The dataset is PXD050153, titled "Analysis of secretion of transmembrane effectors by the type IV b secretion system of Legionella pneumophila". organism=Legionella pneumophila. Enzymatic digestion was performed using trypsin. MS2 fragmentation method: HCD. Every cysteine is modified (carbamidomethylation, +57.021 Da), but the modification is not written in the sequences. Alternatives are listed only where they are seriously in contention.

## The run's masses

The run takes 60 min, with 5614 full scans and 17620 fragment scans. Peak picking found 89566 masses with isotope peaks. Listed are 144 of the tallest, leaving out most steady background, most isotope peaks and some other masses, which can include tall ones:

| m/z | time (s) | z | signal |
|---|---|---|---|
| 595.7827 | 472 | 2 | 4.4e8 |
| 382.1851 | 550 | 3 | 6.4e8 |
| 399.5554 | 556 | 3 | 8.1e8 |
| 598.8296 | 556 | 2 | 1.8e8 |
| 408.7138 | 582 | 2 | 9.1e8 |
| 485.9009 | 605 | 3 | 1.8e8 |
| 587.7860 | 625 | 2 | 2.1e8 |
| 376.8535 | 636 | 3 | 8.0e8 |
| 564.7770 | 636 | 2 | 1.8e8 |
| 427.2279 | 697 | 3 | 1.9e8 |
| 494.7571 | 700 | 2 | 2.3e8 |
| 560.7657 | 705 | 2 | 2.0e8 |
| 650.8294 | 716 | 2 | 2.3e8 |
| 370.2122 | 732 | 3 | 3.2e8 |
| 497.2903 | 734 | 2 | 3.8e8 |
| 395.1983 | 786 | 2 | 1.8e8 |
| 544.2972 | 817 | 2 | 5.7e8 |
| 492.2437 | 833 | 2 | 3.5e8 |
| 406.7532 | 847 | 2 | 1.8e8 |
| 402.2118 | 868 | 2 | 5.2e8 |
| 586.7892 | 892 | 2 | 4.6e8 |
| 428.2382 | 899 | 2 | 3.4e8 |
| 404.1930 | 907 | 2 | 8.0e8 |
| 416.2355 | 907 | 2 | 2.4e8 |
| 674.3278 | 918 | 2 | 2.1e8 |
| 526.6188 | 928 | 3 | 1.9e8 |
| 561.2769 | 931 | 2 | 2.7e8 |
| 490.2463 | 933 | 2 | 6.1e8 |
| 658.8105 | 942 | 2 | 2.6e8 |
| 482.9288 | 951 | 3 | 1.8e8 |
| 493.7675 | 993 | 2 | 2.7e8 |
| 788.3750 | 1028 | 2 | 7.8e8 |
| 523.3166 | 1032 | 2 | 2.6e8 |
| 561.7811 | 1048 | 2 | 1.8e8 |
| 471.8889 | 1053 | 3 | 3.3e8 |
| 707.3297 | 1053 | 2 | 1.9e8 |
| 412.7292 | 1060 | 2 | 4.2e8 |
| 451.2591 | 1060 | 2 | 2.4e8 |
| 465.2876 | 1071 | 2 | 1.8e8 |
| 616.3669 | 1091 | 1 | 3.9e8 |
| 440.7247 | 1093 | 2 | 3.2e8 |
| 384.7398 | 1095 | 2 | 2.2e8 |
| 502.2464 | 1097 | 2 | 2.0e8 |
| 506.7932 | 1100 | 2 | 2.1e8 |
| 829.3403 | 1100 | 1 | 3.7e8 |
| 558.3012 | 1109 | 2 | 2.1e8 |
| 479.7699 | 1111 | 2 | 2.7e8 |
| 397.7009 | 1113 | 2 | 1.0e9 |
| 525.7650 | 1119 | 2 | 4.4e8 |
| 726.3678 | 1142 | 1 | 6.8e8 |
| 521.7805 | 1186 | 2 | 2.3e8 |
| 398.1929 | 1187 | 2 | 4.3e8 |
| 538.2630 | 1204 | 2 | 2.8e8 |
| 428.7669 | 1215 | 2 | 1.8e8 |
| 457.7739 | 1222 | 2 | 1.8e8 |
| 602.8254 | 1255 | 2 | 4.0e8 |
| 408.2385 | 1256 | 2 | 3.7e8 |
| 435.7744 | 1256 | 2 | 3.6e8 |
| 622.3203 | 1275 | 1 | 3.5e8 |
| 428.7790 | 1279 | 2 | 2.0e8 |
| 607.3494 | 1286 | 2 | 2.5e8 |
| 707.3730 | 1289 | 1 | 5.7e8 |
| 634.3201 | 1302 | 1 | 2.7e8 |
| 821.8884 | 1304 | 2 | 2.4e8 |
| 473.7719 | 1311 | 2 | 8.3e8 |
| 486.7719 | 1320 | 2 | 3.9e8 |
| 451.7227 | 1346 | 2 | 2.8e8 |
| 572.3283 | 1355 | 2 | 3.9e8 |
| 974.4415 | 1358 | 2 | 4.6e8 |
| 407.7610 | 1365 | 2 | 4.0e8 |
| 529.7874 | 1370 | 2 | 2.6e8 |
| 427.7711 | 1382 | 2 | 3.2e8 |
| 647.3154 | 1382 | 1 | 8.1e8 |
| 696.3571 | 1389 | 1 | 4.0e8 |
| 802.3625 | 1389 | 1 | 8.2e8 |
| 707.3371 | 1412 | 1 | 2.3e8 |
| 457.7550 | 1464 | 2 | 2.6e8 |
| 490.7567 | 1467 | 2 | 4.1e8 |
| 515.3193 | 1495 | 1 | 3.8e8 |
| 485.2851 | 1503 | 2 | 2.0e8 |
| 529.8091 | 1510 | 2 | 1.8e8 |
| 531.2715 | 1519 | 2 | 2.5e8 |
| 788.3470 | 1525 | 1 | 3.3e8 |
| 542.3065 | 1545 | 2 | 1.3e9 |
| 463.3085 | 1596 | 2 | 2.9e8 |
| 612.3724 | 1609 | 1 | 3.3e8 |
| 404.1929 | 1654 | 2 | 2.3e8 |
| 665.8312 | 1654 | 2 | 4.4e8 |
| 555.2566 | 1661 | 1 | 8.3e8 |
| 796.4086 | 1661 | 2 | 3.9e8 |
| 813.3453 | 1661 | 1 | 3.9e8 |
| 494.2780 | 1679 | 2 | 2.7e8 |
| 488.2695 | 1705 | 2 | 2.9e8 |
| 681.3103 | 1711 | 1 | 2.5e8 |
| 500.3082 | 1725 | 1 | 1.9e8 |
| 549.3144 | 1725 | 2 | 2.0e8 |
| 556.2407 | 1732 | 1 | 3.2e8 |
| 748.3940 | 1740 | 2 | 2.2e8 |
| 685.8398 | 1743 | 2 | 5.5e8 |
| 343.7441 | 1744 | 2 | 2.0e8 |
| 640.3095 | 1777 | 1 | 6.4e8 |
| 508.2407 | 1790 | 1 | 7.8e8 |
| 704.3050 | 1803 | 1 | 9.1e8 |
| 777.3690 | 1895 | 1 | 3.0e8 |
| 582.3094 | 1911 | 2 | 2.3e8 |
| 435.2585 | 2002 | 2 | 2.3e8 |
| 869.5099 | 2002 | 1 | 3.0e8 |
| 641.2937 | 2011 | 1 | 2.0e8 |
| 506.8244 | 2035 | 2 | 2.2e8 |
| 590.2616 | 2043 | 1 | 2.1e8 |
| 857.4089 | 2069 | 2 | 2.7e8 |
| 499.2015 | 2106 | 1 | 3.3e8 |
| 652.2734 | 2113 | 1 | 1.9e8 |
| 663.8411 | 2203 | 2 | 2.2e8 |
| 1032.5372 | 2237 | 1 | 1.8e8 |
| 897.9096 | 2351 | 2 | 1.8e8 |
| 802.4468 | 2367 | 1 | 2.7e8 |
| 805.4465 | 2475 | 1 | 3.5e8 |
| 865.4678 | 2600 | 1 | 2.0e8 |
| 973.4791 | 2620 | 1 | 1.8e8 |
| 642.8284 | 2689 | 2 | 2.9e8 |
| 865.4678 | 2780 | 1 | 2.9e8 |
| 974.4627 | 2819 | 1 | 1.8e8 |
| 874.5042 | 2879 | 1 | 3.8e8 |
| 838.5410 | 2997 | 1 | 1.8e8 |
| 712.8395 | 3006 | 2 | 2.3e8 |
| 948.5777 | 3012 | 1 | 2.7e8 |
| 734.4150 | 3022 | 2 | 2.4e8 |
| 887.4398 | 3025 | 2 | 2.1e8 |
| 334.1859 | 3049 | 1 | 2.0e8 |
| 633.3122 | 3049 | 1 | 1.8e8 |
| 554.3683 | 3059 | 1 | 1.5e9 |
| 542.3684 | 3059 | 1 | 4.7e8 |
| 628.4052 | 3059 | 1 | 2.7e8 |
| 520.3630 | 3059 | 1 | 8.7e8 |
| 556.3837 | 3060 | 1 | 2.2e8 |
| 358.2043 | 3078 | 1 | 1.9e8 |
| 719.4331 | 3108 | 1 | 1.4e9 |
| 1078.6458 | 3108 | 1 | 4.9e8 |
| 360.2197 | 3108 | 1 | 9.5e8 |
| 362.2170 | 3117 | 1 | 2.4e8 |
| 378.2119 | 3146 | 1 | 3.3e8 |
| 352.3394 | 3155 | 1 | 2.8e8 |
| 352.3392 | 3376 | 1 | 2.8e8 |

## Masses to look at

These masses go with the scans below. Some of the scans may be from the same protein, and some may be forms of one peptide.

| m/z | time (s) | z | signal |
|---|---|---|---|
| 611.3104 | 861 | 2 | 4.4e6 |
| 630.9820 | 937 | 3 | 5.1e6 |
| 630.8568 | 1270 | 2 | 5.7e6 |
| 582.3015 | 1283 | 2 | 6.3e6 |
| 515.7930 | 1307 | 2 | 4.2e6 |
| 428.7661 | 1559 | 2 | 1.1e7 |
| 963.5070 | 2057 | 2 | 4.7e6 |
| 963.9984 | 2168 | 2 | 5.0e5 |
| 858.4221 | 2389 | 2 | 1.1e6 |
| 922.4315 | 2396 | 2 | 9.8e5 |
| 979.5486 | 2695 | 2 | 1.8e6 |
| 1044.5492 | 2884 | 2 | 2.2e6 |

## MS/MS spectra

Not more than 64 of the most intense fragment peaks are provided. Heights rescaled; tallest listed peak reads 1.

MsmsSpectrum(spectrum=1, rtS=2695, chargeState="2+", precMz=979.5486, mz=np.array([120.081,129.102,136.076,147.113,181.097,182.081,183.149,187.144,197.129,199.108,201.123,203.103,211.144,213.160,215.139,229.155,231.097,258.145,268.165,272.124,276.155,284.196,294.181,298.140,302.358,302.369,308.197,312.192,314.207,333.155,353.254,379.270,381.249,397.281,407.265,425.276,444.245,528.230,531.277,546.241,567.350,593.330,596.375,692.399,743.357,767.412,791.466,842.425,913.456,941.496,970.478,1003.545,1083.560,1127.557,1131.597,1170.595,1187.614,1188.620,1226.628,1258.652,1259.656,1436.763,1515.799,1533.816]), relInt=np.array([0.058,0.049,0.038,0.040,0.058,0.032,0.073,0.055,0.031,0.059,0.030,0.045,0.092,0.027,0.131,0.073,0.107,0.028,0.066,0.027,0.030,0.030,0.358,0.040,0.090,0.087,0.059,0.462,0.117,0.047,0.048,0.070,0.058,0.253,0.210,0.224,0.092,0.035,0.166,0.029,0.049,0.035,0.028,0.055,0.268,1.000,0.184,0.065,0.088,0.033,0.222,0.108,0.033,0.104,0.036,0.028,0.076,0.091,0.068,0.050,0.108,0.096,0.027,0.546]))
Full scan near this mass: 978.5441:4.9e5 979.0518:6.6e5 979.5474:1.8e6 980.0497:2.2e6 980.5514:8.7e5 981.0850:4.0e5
Assignment: IPTIPPIVGEVVPDSPAEK
Probability: 0.99
Next best: none close
Source protein: Zinc metalloprotease (rseP, A0AAN5PJN1)
Fragment matches: [(767.412, "y15++"), (1533.816, "y15"), (312.192, "b3"), (294.181, "b3-H2O"), (743.357, "y7"), (397.281, "a4"), (425.276, "b4"), (407.265, "b4-H2O"), (531.277, "y5"), (215.139, "internal TI"), (1127.557, "y11"), (1436.763, "y14"), (211.144, "b2"), (444.245, "y4"), (183.149, "a2"), (1226.628, "y12"), (842.425, "y8"), (308.197, "internal IPP"), (199.108, "internal PT"), (181.097, "internal PT-H2O"), (187.144, "internal TI-CO"), (129.102, "y1-H2O"), (298.140, "internal PAE"), (147.113, "y1"), (593.330, "internal PPIVGE"), (941.496, "y9"), (197.129, "internal VP"), (284.196, "a3"), (276.155, "y2"), (258.145, "y2-H2O"), (1515.799, "y15-H2O"), (213.160, "internal IV")]

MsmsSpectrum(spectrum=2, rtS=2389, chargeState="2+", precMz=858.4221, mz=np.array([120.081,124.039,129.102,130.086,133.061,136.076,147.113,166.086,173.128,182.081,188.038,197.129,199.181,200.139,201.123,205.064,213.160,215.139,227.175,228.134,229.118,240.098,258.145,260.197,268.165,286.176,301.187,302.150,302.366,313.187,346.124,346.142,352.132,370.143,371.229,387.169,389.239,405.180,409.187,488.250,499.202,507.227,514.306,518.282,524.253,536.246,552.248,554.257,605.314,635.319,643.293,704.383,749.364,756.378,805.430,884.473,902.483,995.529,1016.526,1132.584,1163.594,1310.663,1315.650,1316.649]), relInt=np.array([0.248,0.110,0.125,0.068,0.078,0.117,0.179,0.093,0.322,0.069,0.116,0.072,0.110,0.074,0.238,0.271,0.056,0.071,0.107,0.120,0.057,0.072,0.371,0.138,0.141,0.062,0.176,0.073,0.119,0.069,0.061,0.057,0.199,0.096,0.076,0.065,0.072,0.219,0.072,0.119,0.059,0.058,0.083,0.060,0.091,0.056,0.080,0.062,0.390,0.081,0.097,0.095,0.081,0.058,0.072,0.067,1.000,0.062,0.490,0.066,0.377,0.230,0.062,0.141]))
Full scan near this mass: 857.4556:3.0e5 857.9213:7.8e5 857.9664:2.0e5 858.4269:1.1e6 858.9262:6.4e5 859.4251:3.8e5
Assignment: SLGM[Oxidation]FFNPTVSEEIK selected as M+1
Probability: 0.50
Next best: SLGM[Oxidation]FFNPTVSEELK selected as M+1 0.50
Source protein: Glutathione S-transferase (gst, Q5ZU99)
Fragment matches (best match): [(902.483, "y8"), (1016.526, "y9"), (605.314, "y5"), (1163.594, "y10"), (258.145, "b3"), (173.128, "a2"), (205.064, "internal GM[Oxidation]"), (120.081, "imm(F)"), (201.123, "b2"), (1310.663, "y11"), (405.180, "b4"), (352.132, "internal GM[Oxidation]F"), (147.113, "y1"), (260.197, "y2"), (129.102, "y1-H2O"), (488.250, "b5-CH4SO"), (643.293, "internal PTVSEE"), (704.383, "y6"), (524.253, "a5"), (749.364, "b7-CH4SO"), (635.319, "b6-CH4SO"), (552.248, "b5"), (371.229, "y3-H2O"), (409.187, "internal FFN"), (805.430, "y7"), (389.239, "y3"), (130.086, "y1-NH3"), (884.473, "y8-H2O"), (387.169, "b4-H2O"), (346.124, "internal SEE"), (518.282, "y4"), (499.202, "internal GM[Oxidation]FF")]

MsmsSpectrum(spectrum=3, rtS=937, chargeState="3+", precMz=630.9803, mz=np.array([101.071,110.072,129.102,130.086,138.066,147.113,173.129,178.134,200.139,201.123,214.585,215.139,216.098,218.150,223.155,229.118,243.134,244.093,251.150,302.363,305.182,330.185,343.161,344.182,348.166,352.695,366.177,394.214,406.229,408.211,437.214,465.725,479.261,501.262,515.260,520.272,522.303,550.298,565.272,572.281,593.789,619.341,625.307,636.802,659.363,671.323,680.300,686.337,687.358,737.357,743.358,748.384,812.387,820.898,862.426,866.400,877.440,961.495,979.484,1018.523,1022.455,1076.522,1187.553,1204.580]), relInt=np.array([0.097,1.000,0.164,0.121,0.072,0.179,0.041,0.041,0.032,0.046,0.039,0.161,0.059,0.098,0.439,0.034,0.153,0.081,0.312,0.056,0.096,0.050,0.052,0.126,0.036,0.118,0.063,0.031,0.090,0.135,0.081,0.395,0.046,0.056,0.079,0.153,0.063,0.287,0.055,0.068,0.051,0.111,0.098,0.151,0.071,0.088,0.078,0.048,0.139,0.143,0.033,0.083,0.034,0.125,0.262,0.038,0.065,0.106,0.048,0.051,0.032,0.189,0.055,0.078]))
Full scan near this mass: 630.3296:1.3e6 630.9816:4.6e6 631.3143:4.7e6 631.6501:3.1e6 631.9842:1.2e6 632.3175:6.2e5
Assignment: HIDLAHQDVNEVNTSAK
Probability: 0.99
Next best: none close
Source protein: DNA recombination protein RmuC (C3928_05485, A0A2S6F228)
Fragment matches: [(110.072, "imm(H)"), (223.155, "a2"), (465.725, "b8++"), (251.150, "b2"), (550.298, "b5"), (862.426, "y8"), (1076.522, "y10"), (147.113, "y1"), (129.102, "y1-H2O"), (520.272, "y5"), (636.802, "b11++"), (687.358, "b6"), (408.211, "b7++"), (344.182, "b6++"), (820.898, "y15++"), (130.086, "y1-NH3"), (619.341, "y6"), (961.495, "y9"), (218.150, "y2"), (625.307, "prec-NH3+++"), (101.071, "imm(Q)"), (305.182, "y3"), (406.229, "y4"), (671.323, "y12++"), (748.384, "y7"), (244.093, "internal QD"), (437.214, "internal DLAH"), (515.260, "b9++"), (1204.580, "y11"), (659.363, "a6"), (572.281, "b10++"), (877.440, "y16++"), (366.177, "b3"), (522.303, "a5"), (216.098, "internal NT"), (1187.553, "y11-NH3"), (343.161, "internal QDV"), (593.789, "y11-H2O++"), (686.337, "b12++"), (201.123, "y2-NH3"), (479.261, "b4"), (348.166, "b3-H2O"), (812.387, "y15-NH3++"), (229.118, "internal ID"), (743.358, "b13++"), (200.139, "y2-H2O")]

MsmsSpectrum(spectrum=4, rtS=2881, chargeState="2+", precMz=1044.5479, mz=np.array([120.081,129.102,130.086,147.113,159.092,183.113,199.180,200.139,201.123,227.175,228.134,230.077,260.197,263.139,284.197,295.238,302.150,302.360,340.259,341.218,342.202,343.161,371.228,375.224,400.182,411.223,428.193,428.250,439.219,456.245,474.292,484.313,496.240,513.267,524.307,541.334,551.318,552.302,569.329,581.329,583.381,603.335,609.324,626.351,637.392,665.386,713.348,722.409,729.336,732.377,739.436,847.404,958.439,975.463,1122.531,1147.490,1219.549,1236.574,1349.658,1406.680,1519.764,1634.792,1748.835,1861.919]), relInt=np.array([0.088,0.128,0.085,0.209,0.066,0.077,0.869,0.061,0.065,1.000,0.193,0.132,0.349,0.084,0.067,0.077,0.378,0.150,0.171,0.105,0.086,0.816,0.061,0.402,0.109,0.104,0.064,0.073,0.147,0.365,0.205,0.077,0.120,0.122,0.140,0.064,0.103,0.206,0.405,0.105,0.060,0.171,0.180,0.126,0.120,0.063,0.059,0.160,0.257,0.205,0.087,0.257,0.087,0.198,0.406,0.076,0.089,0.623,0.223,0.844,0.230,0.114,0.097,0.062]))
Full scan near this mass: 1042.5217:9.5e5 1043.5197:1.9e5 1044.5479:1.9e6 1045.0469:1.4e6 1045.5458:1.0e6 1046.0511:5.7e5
Assignment: IILNDLGLNFQDEEVDLK
Probability: 0.99
Next best: none close
Source protein: Glutathione S-transferase (gst, Q5ZU99)
Fragment matches: [(227.175, "b2"), (199.180, "a2"), (1406.680, "y12"), (343.161, "internal LND"), (1236.574, "y10"), (1122.531, "y9"), (569.329, "b5"), (375.224, "y3"), (456.245, "internal ILND"), (260.197, "y2"), (847.404, "y7"), (1519.764, "y13"), (1349.658, "y11"), (147.113, "y1"), (552.302, "b5-NH3"), (474.292, "y4"), (732.377, "y6"), (975.463, "y8"), (228.134, "internal LN"), (340.259, "b3"), (603.335, "y5"), (722.409, "b7-NH3"), (230.077, "internal ND"), (129.102, "y1-H2O"), (1634.792, "y14"), (400.182, "internal NDLG"), (341.218, "internal ILN"), (551.318, "b5-H2O"), (1748.835, "y15"), (1219.549, "y10-NH3"), (120.081, "imm(F)"), (739.436, "b7"), (958.439, "y8-NH3"), (130.086, "y1-NH3"), (284.197, "internal LGL"), (541.334, "a5"), (665.386, "b6-NH3"), (1861.919, "y16"), (200.139, "internal LN-CO")]

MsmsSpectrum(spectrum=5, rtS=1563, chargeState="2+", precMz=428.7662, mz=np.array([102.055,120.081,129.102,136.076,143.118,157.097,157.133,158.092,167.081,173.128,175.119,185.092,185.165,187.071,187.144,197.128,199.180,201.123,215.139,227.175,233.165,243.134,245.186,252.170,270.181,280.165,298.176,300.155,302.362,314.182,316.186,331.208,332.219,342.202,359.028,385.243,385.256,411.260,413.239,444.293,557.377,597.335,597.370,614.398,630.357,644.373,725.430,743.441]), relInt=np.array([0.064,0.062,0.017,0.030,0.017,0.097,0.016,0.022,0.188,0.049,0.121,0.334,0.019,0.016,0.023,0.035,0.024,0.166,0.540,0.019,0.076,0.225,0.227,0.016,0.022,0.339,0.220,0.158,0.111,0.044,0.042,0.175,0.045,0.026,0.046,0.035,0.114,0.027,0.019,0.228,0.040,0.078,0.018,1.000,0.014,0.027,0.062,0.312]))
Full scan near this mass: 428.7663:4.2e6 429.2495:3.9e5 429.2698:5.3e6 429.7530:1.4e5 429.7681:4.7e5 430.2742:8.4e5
Assignment: LEGLIGVR
Probability: 0.99
Next best: none close
Source protein: Zinc metalloprotease (rseP, A0AAN5PJN1)
Fragment matches: [(614.398, "y6"), (215.139, "a2"), (743.441, "y7"), (444.293, "y4"), (243.134, "b2"), (331.208, "y3"), (300.155, "b3"), (175.119, "y1"), (157.097, "internal GV"), (102.055, "imm(E)"), (725.430, "y7-H2O"), (314.182, "y3-NH3"), (557.377, "y5"), (385.243, "a4"), (199.180, "internal LI-CO"), (158.092, "y1-NH3"), (270.181, "internal IGV"), (227.175, "internal LI"), (413.239, "b4"), (597.370, "y6-NH3"), (129.102, "internal GV-CO"), (187.071, "internal EG")]

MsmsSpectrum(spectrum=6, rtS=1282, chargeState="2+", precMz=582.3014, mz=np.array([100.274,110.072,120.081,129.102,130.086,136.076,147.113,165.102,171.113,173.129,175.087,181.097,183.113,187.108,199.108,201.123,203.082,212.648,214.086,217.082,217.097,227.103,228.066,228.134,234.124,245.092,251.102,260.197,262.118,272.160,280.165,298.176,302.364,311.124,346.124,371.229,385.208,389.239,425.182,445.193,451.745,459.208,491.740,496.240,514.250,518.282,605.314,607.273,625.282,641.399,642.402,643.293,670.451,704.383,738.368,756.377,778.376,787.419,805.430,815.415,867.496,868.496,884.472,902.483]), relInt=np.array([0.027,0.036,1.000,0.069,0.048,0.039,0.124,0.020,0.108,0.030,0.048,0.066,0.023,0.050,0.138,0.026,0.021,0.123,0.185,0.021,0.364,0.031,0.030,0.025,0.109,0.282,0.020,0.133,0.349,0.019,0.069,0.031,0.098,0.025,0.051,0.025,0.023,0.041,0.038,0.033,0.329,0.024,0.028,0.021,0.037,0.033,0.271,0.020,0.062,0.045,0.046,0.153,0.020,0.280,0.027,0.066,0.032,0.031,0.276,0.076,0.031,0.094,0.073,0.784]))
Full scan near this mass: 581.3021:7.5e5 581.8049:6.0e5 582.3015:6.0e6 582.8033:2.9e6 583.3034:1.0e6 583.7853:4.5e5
Assignment: FNPTVSEEIK
Probability: 0.50
Next best: FNPTVSEELK 0.50
Source protein: Glutathione S-transferase (gst, Q5ZU99)
Fragment matches (best match): [(120.081, "imm(F)"), (902.483, "y8"), (262.118, "b2"), (451.745, "y8++"), (245.092, "b2-NH3"), (704.383, "y6"), (805.430, "y7"), (605.314, "y5"), (643.293, "internal PTVSEE"), (199.108, "internal PT"), (260.197, "y2"), (147.113, "y1"), (234.124, "a2"), (171.113, "internal PT-CO"), (884.472, "y8-H2O"), (129.102, "y1-H2O"), (280.165, "internal PTV-H2O"), (181.097, "internal PT-H2O"), (346.124, "internal SEE"), (187.108, "internal VS"), (130.086, "y1-NH3"), (389.239, "y3"), (514.250, "internal PTVSE"), (518.282, "y4"), (445.193, "internal VSEE"), (787.419, "y7-H2O"), (298.176, "internal PTV"), (173.129, "internal TV-CO"), (201.123, "internal TV"), (371.229, "y3-H2O"), (459.208, "internal SEEI"), (385.208, "internal PTVS"), (183.113, "internal TV-H2O"), (217.082, "internal SE")]

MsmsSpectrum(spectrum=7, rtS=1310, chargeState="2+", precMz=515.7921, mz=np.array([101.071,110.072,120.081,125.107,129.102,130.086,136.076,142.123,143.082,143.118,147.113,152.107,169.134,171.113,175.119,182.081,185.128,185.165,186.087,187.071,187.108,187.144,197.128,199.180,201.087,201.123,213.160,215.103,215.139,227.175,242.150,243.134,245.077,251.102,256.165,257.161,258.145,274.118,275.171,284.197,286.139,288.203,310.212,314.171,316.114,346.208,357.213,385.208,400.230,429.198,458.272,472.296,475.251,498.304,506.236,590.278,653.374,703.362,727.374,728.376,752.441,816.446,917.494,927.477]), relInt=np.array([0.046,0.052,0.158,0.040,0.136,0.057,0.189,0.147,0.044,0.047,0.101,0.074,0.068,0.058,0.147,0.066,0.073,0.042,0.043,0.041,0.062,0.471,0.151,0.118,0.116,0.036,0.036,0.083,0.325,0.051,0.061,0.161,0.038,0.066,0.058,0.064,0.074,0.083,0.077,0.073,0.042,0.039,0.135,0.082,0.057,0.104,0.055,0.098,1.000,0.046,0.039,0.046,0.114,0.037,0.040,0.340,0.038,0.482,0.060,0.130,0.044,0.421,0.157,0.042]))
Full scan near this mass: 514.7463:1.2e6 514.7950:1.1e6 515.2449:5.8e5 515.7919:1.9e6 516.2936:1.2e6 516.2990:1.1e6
Assignment: LTIIDEAQK
Probability: 0.99
Next best: none close
Source protein: DNA recombination protein RmuC (C3928_05485, A0A2S6F228)
Fragment matches: [(703.362, "y6"), (187.144, "a2"), (816.446, "y7"), (590.278, "y5"), (215.139, "b2"), (917.494, "y8"), (197.128, "b2-H2O"), (129.102, "y1-H2O"), (310.212, "b3-H2O"), (199.180, "internal II-CO"), (201.087, "internal EA"), (475.251, "y4"), (346.208, "y3"), (147.113, "y1"), (275.171, "y2"), (258.145, "y2-NH3"), (257.161, "y2-H2O"), (316.114, "internal DEA"), (130.086, "y1-NH3"), (227.175, "internal II"), (101.071, "imm(Q)"), (429.198, "internal IDEA"), (245.077, "internal DE")]

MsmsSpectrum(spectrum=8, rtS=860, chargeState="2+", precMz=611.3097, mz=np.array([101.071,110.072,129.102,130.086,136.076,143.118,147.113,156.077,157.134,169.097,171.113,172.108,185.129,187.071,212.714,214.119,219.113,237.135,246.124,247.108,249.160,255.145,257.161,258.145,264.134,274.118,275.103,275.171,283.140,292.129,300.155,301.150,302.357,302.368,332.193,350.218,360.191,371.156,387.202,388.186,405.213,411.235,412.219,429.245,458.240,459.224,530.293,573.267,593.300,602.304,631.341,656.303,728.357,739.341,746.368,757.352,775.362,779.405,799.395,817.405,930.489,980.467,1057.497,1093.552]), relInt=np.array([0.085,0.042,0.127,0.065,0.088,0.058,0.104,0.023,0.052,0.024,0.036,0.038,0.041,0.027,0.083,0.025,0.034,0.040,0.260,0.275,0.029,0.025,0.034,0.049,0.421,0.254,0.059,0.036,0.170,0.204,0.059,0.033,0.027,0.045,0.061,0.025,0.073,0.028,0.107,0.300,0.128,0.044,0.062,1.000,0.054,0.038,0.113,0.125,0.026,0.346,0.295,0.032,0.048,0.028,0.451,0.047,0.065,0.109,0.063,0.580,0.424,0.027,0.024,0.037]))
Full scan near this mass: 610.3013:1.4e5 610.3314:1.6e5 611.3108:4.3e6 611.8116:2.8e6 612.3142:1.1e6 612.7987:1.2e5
Assignment: QYLADTTPGQK
Probability: 0.99
Next best: none close
Source protein: Glutathione S-transferase (gst, Q5ZU99)
Fragment matches: [(429.245, "y4"), (817.405, "y8"), (746.368, "y7"), (930.489, "y9"), (264.134, "a2"), (602.304, "prec-H2O++"), (388.186, "b3-NH3"), (631.341, "y6"), (274.118, "b2-H2O"), (292.129, "b2"), (283.140, "internal PGQ"), (405.213, "b3"), (129.102, "y1-H2O"), (573.267, "b5-H2O"), (530.293, "y5"), (387.202, "b3-H2O"), (147.113, "y1"), (136.076, "imm(Y)"), (101.071, "a1"), (775.362, "b7-H2O"), (130.086, "y1-NH3"), (799.395, "y8-H2O"), (412.219, "y4-NH3"), (332.193, "y3"), (275.103, "b2-NH3"), (300.155, "internal LAD"), (458.240, "b4-H2O"), (157.134, "internal LA-CO"), (258.145, "y2-NH3"), (728.357, "y7-H2O"), (411.235, "y4-H2O"), (185.129, "internal LA"), (459.224, "b4-NH3"), (1093.552, "y10"), (275.171, "y2"), (257.161, "y2-H2O"), (187.071, "internal AD"), (1057.497, "b10-H2O")]

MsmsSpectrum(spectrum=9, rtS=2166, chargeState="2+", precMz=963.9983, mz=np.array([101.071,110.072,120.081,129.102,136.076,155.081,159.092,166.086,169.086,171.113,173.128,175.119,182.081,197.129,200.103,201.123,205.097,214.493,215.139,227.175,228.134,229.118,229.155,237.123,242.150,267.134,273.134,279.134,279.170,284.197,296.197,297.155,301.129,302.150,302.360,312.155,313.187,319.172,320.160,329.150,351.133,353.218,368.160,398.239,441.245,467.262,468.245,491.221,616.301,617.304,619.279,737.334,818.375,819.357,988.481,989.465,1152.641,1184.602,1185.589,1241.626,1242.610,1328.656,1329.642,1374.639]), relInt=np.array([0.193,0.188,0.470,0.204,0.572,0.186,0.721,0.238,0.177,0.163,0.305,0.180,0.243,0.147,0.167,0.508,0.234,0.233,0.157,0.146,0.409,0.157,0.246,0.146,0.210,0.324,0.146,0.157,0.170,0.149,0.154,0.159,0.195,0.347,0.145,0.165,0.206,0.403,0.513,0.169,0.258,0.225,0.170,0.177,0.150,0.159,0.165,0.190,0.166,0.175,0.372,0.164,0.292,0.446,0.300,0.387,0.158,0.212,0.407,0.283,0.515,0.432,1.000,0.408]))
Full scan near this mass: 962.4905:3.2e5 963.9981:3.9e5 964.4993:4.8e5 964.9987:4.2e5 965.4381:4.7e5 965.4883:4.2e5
Assignment: LGLNSISGPVGIAQ[Deamidated]GAGDSGR
Probability: 0.95
Next best: none close
Source protein: Zinc metalloprotease (rseP, A0AAN5PJN1)
Fragment matches: [(1329.642, "y15"), (1242.610, "y14"), (819.357, "y9"), (1185.589, "y13"), (319.172, "y3"), (989.465, "y11"), (619.279, "y7"), (302.150, "y3-NH3"), (242.150, "internal GIA"), (491.221, "y5"), (175.119, "y1"), (398.239, "b4"), (468.245, "b5-NH3"), (171.113, "b2"), (467.262, "b5-H2O"), (284.197, "b3")]

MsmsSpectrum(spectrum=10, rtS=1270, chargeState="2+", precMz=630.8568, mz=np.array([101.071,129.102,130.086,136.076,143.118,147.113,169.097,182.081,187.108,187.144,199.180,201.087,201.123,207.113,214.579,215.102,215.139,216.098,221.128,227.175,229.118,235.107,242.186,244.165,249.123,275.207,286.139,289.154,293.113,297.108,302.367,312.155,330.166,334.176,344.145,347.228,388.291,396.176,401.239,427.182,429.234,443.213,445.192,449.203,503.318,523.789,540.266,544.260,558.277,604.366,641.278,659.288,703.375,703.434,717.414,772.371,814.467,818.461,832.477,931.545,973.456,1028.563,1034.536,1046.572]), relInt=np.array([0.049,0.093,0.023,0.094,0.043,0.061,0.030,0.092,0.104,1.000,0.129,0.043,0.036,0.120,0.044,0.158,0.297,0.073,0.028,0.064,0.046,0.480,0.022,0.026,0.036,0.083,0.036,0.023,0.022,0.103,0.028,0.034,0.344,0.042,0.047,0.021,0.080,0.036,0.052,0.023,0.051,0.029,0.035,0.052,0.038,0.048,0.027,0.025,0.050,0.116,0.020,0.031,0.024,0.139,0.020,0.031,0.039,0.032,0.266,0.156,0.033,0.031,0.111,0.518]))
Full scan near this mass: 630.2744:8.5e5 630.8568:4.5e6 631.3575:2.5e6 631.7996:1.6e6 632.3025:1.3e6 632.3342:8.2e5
Assignment: VESLDKILSEK
Probability: 0.35
Next best: ILSETGDVVVTK 0.25
Fragment matches (best match): [(832.477, "y7"), (129.102, "y1-H2O"), (147.113, "y1"), (401.239, "a4"), (429.234, "b4"), (229.118, "b2"), (814.467, "y7-H2O"), (201.123, "a2"), (544.260, "b5"), (130.086, "y1-NH3")]

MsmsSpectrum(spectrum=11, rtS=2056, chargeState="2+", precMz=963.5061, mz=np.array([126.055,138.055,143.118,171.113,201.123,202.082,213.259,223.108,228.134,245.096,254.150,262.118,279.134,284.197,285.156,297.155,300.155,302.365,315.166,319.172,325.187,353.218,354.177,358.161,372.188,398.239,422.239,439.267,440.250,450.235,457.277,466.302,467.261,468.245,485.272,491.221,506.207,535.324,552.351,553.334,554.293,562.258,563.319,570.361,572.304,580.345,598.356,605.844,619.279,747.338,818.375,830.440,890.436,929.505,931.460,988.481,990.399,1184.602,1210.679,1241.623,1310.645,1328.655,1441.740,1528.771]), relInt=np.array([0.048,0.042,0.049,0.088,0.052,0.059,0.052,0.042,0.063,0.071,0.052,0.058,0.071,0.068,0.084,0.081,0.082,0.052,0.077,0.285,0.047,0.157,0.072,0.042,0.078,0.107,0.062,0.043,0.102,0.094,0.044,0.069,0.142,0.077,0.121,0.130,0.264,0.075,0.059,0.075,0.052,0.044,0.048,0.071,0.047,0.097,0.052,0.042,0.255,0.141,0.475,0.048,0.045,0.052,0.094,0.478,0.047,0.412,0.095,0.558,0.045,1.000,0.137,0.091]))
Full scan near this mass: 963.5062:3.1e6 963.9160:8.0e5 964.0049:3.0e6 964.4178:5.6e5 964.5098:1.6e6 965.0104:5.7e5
Against scan 9, the neutral mass is about 0.98 Da lighter. Recurring here: scan 9's b2, b3, b4, y3, y5 and y7. Moved by the same mass: scan 9's y9 to 818.375, y11 to 988.481, y13 to 1184.602, y14 to 1241.623, y15 to 1328.655.
Assignment: LGLNSISGPVGIAQGAGDSGR
Probability: 0.99
Next best: none close
Source protein: Zinc metalloprotease (rseP, A0AAN5PJN1)
Fragment matches: [(1328.655, "y15"), (1241.623, "y14"), (988.481, "y11"), (818.375, "y9"), (1184.602, "y13"), (319.172, "y3"), (619.279, "y7"), (467.261, "b5-H2O"), (747.338, "y8"), (1441.740, "y16"), (491.221, "y5"), (485.272, "b5"), (398.239, "b4"), (580.345, "b6-H2O"), (931.460, "y10"), (1528.771, "y17"), (171.113, "b2"), (285.156, "internal GLN"), (297.155, "internal LNS-H2O"), (372.188, "internal GLNS"), (468.245, "b5-NH3"), (315.166, "internal LNS"), (570.361, "a6"), (284.197, "b3"), (228.134, "internal LN"), (202.082, "internal NS"), (201.123, "internal SI"), (598.356, "b6"), (254.150, "internal GPV"), (143.118, "a2"), (1310.645, "y15-H2O"), (457.277, "a5"), (562.258, "y6")]

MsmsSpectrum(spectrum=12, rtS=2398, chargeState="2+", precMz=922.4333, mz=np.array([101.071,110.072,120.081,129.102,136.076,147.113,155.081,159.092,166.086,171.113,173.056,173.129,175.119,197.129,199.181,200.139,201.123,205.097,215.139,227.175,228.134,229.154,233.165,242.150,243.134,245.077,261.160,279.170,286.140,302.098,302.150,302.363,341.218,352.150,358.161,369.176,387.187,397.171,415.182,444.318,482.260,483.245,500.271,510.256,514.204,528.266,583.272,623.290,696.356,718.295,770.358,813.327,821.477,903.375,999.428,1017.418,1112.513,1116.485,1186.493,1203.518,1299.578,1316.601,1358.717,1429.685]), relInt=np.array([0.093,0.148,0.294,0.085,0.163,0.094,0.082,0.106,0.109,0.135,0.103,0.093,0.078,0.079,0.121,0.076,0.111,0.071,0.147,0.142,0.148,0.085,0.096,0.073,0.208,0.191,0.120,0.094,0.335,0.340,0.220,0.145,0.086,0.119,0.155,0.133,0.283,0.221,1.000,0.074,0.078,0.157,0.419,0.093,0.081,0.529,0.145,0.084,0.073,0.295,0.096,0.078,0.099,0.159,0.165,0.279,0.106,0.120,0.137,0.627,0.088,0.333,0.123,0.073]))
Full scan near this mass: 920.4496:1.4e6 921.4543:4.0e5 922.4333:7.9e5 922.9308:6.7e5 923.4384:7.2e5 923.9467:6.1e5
Assignment: IGDEIISVNGQHFNDW
Probability: 0.99
Next best: none close
Source protein: Zinc metalloprotease (rseP, A0AAN5PJN1)
Fragment matches: [(415.182, "b4"), (1203.518, "y10"), (528.266, "b5"), (500.271, "a5"), (302.098, "internal GDE"), (286.140, "b3"), (1316.601, "y11"), (718.295, "y5"), (120.081, "imm(F)"), (387.187, "a4"), (1017.418, "y8"), (397.171, "b4-H2O"), (243.134, "internal EI"), (245.077, "internal DE"), (903.375, "y7"), (358.161, "internal DEI"), (110.072, "imm(H)"), (215.139, "internal EI-CO"), (227.175, "internal II"), (1186.493, "y10-NH3"), (171.113, "b2"), (199.181, "internal II-CO"), (1116.485, "y9"), (201.123, "internal IS"), (159.092, "imm(W)"), (173.056, "internal GD"), (173.129, "internal IS-CO"), (510.256, "b5-H2O"), (101.071, "imm(Q)"), (1299.578, "y11-NH3"), (514.204, "internal HFND"), (1429.685, "y12"), (205.097, "y1")]

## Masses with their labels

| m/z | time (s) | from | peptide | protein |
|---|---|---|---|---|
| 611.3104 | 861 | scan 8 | QYLADTTPGQK | gst |
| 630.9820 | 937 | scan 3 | HIDLAHQDVNEVNTSAK | DNA recombination protein RmuC (A0A2S6F228) |
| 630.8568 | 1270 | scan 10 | VESLDKILSEK (only a guess) | - |
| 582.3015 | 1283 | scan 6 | FNPTVSEEIK (I or L uncertain) | gst |
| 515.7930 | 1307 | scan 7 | LTIIDEAQK | DNA recombination protein RmuC (A0A2S6F228) |
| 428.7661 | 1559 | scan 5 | LEGLIGVR | rseP |
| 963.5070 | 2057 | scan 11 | LGLNSISGPVGIAQGAGDSGR | rseP |
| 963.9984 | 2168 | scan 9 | LGLNSISGPVGIAQ[Deamidated]GAGDSGR | rseP |
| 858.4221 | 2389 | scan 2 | SLGM[Oxidation]FFNPTVSEEIK selected as M+1 (I or L uncertain) | gst |
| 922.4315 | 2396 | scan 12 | IGDEIISVNGQHFNDW | rseP |
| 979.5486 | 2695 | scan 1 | IPTIPPIVGEVVPDSPAEK | rseP |
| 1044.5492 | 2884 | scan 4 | IILNDLGLNFQDEEVDLK | gst |

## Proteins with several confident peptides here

- Scans 1, 5, 9, 11 and 12: 4 peptides of Zinc metalloprotease (rseP, A0AAN5PJN1). These scans cover residues 242-260, 265-280, 321-328 and 376-396 of its 475 residues.
- Scans 2, 4, 6 and 8: 4 peptides of Glutathione S-transferase (gst, Q5ZU99). These scans cover residues 18-35, 73-83 and 110-124 of its 203 residues.
- Scans 3 and 7: 2 peptides of DNA recombination protein RmuC (C3928_05485, A0A2S6F228). These scans cover residues 156-164 and 372-388 of its 420 residues.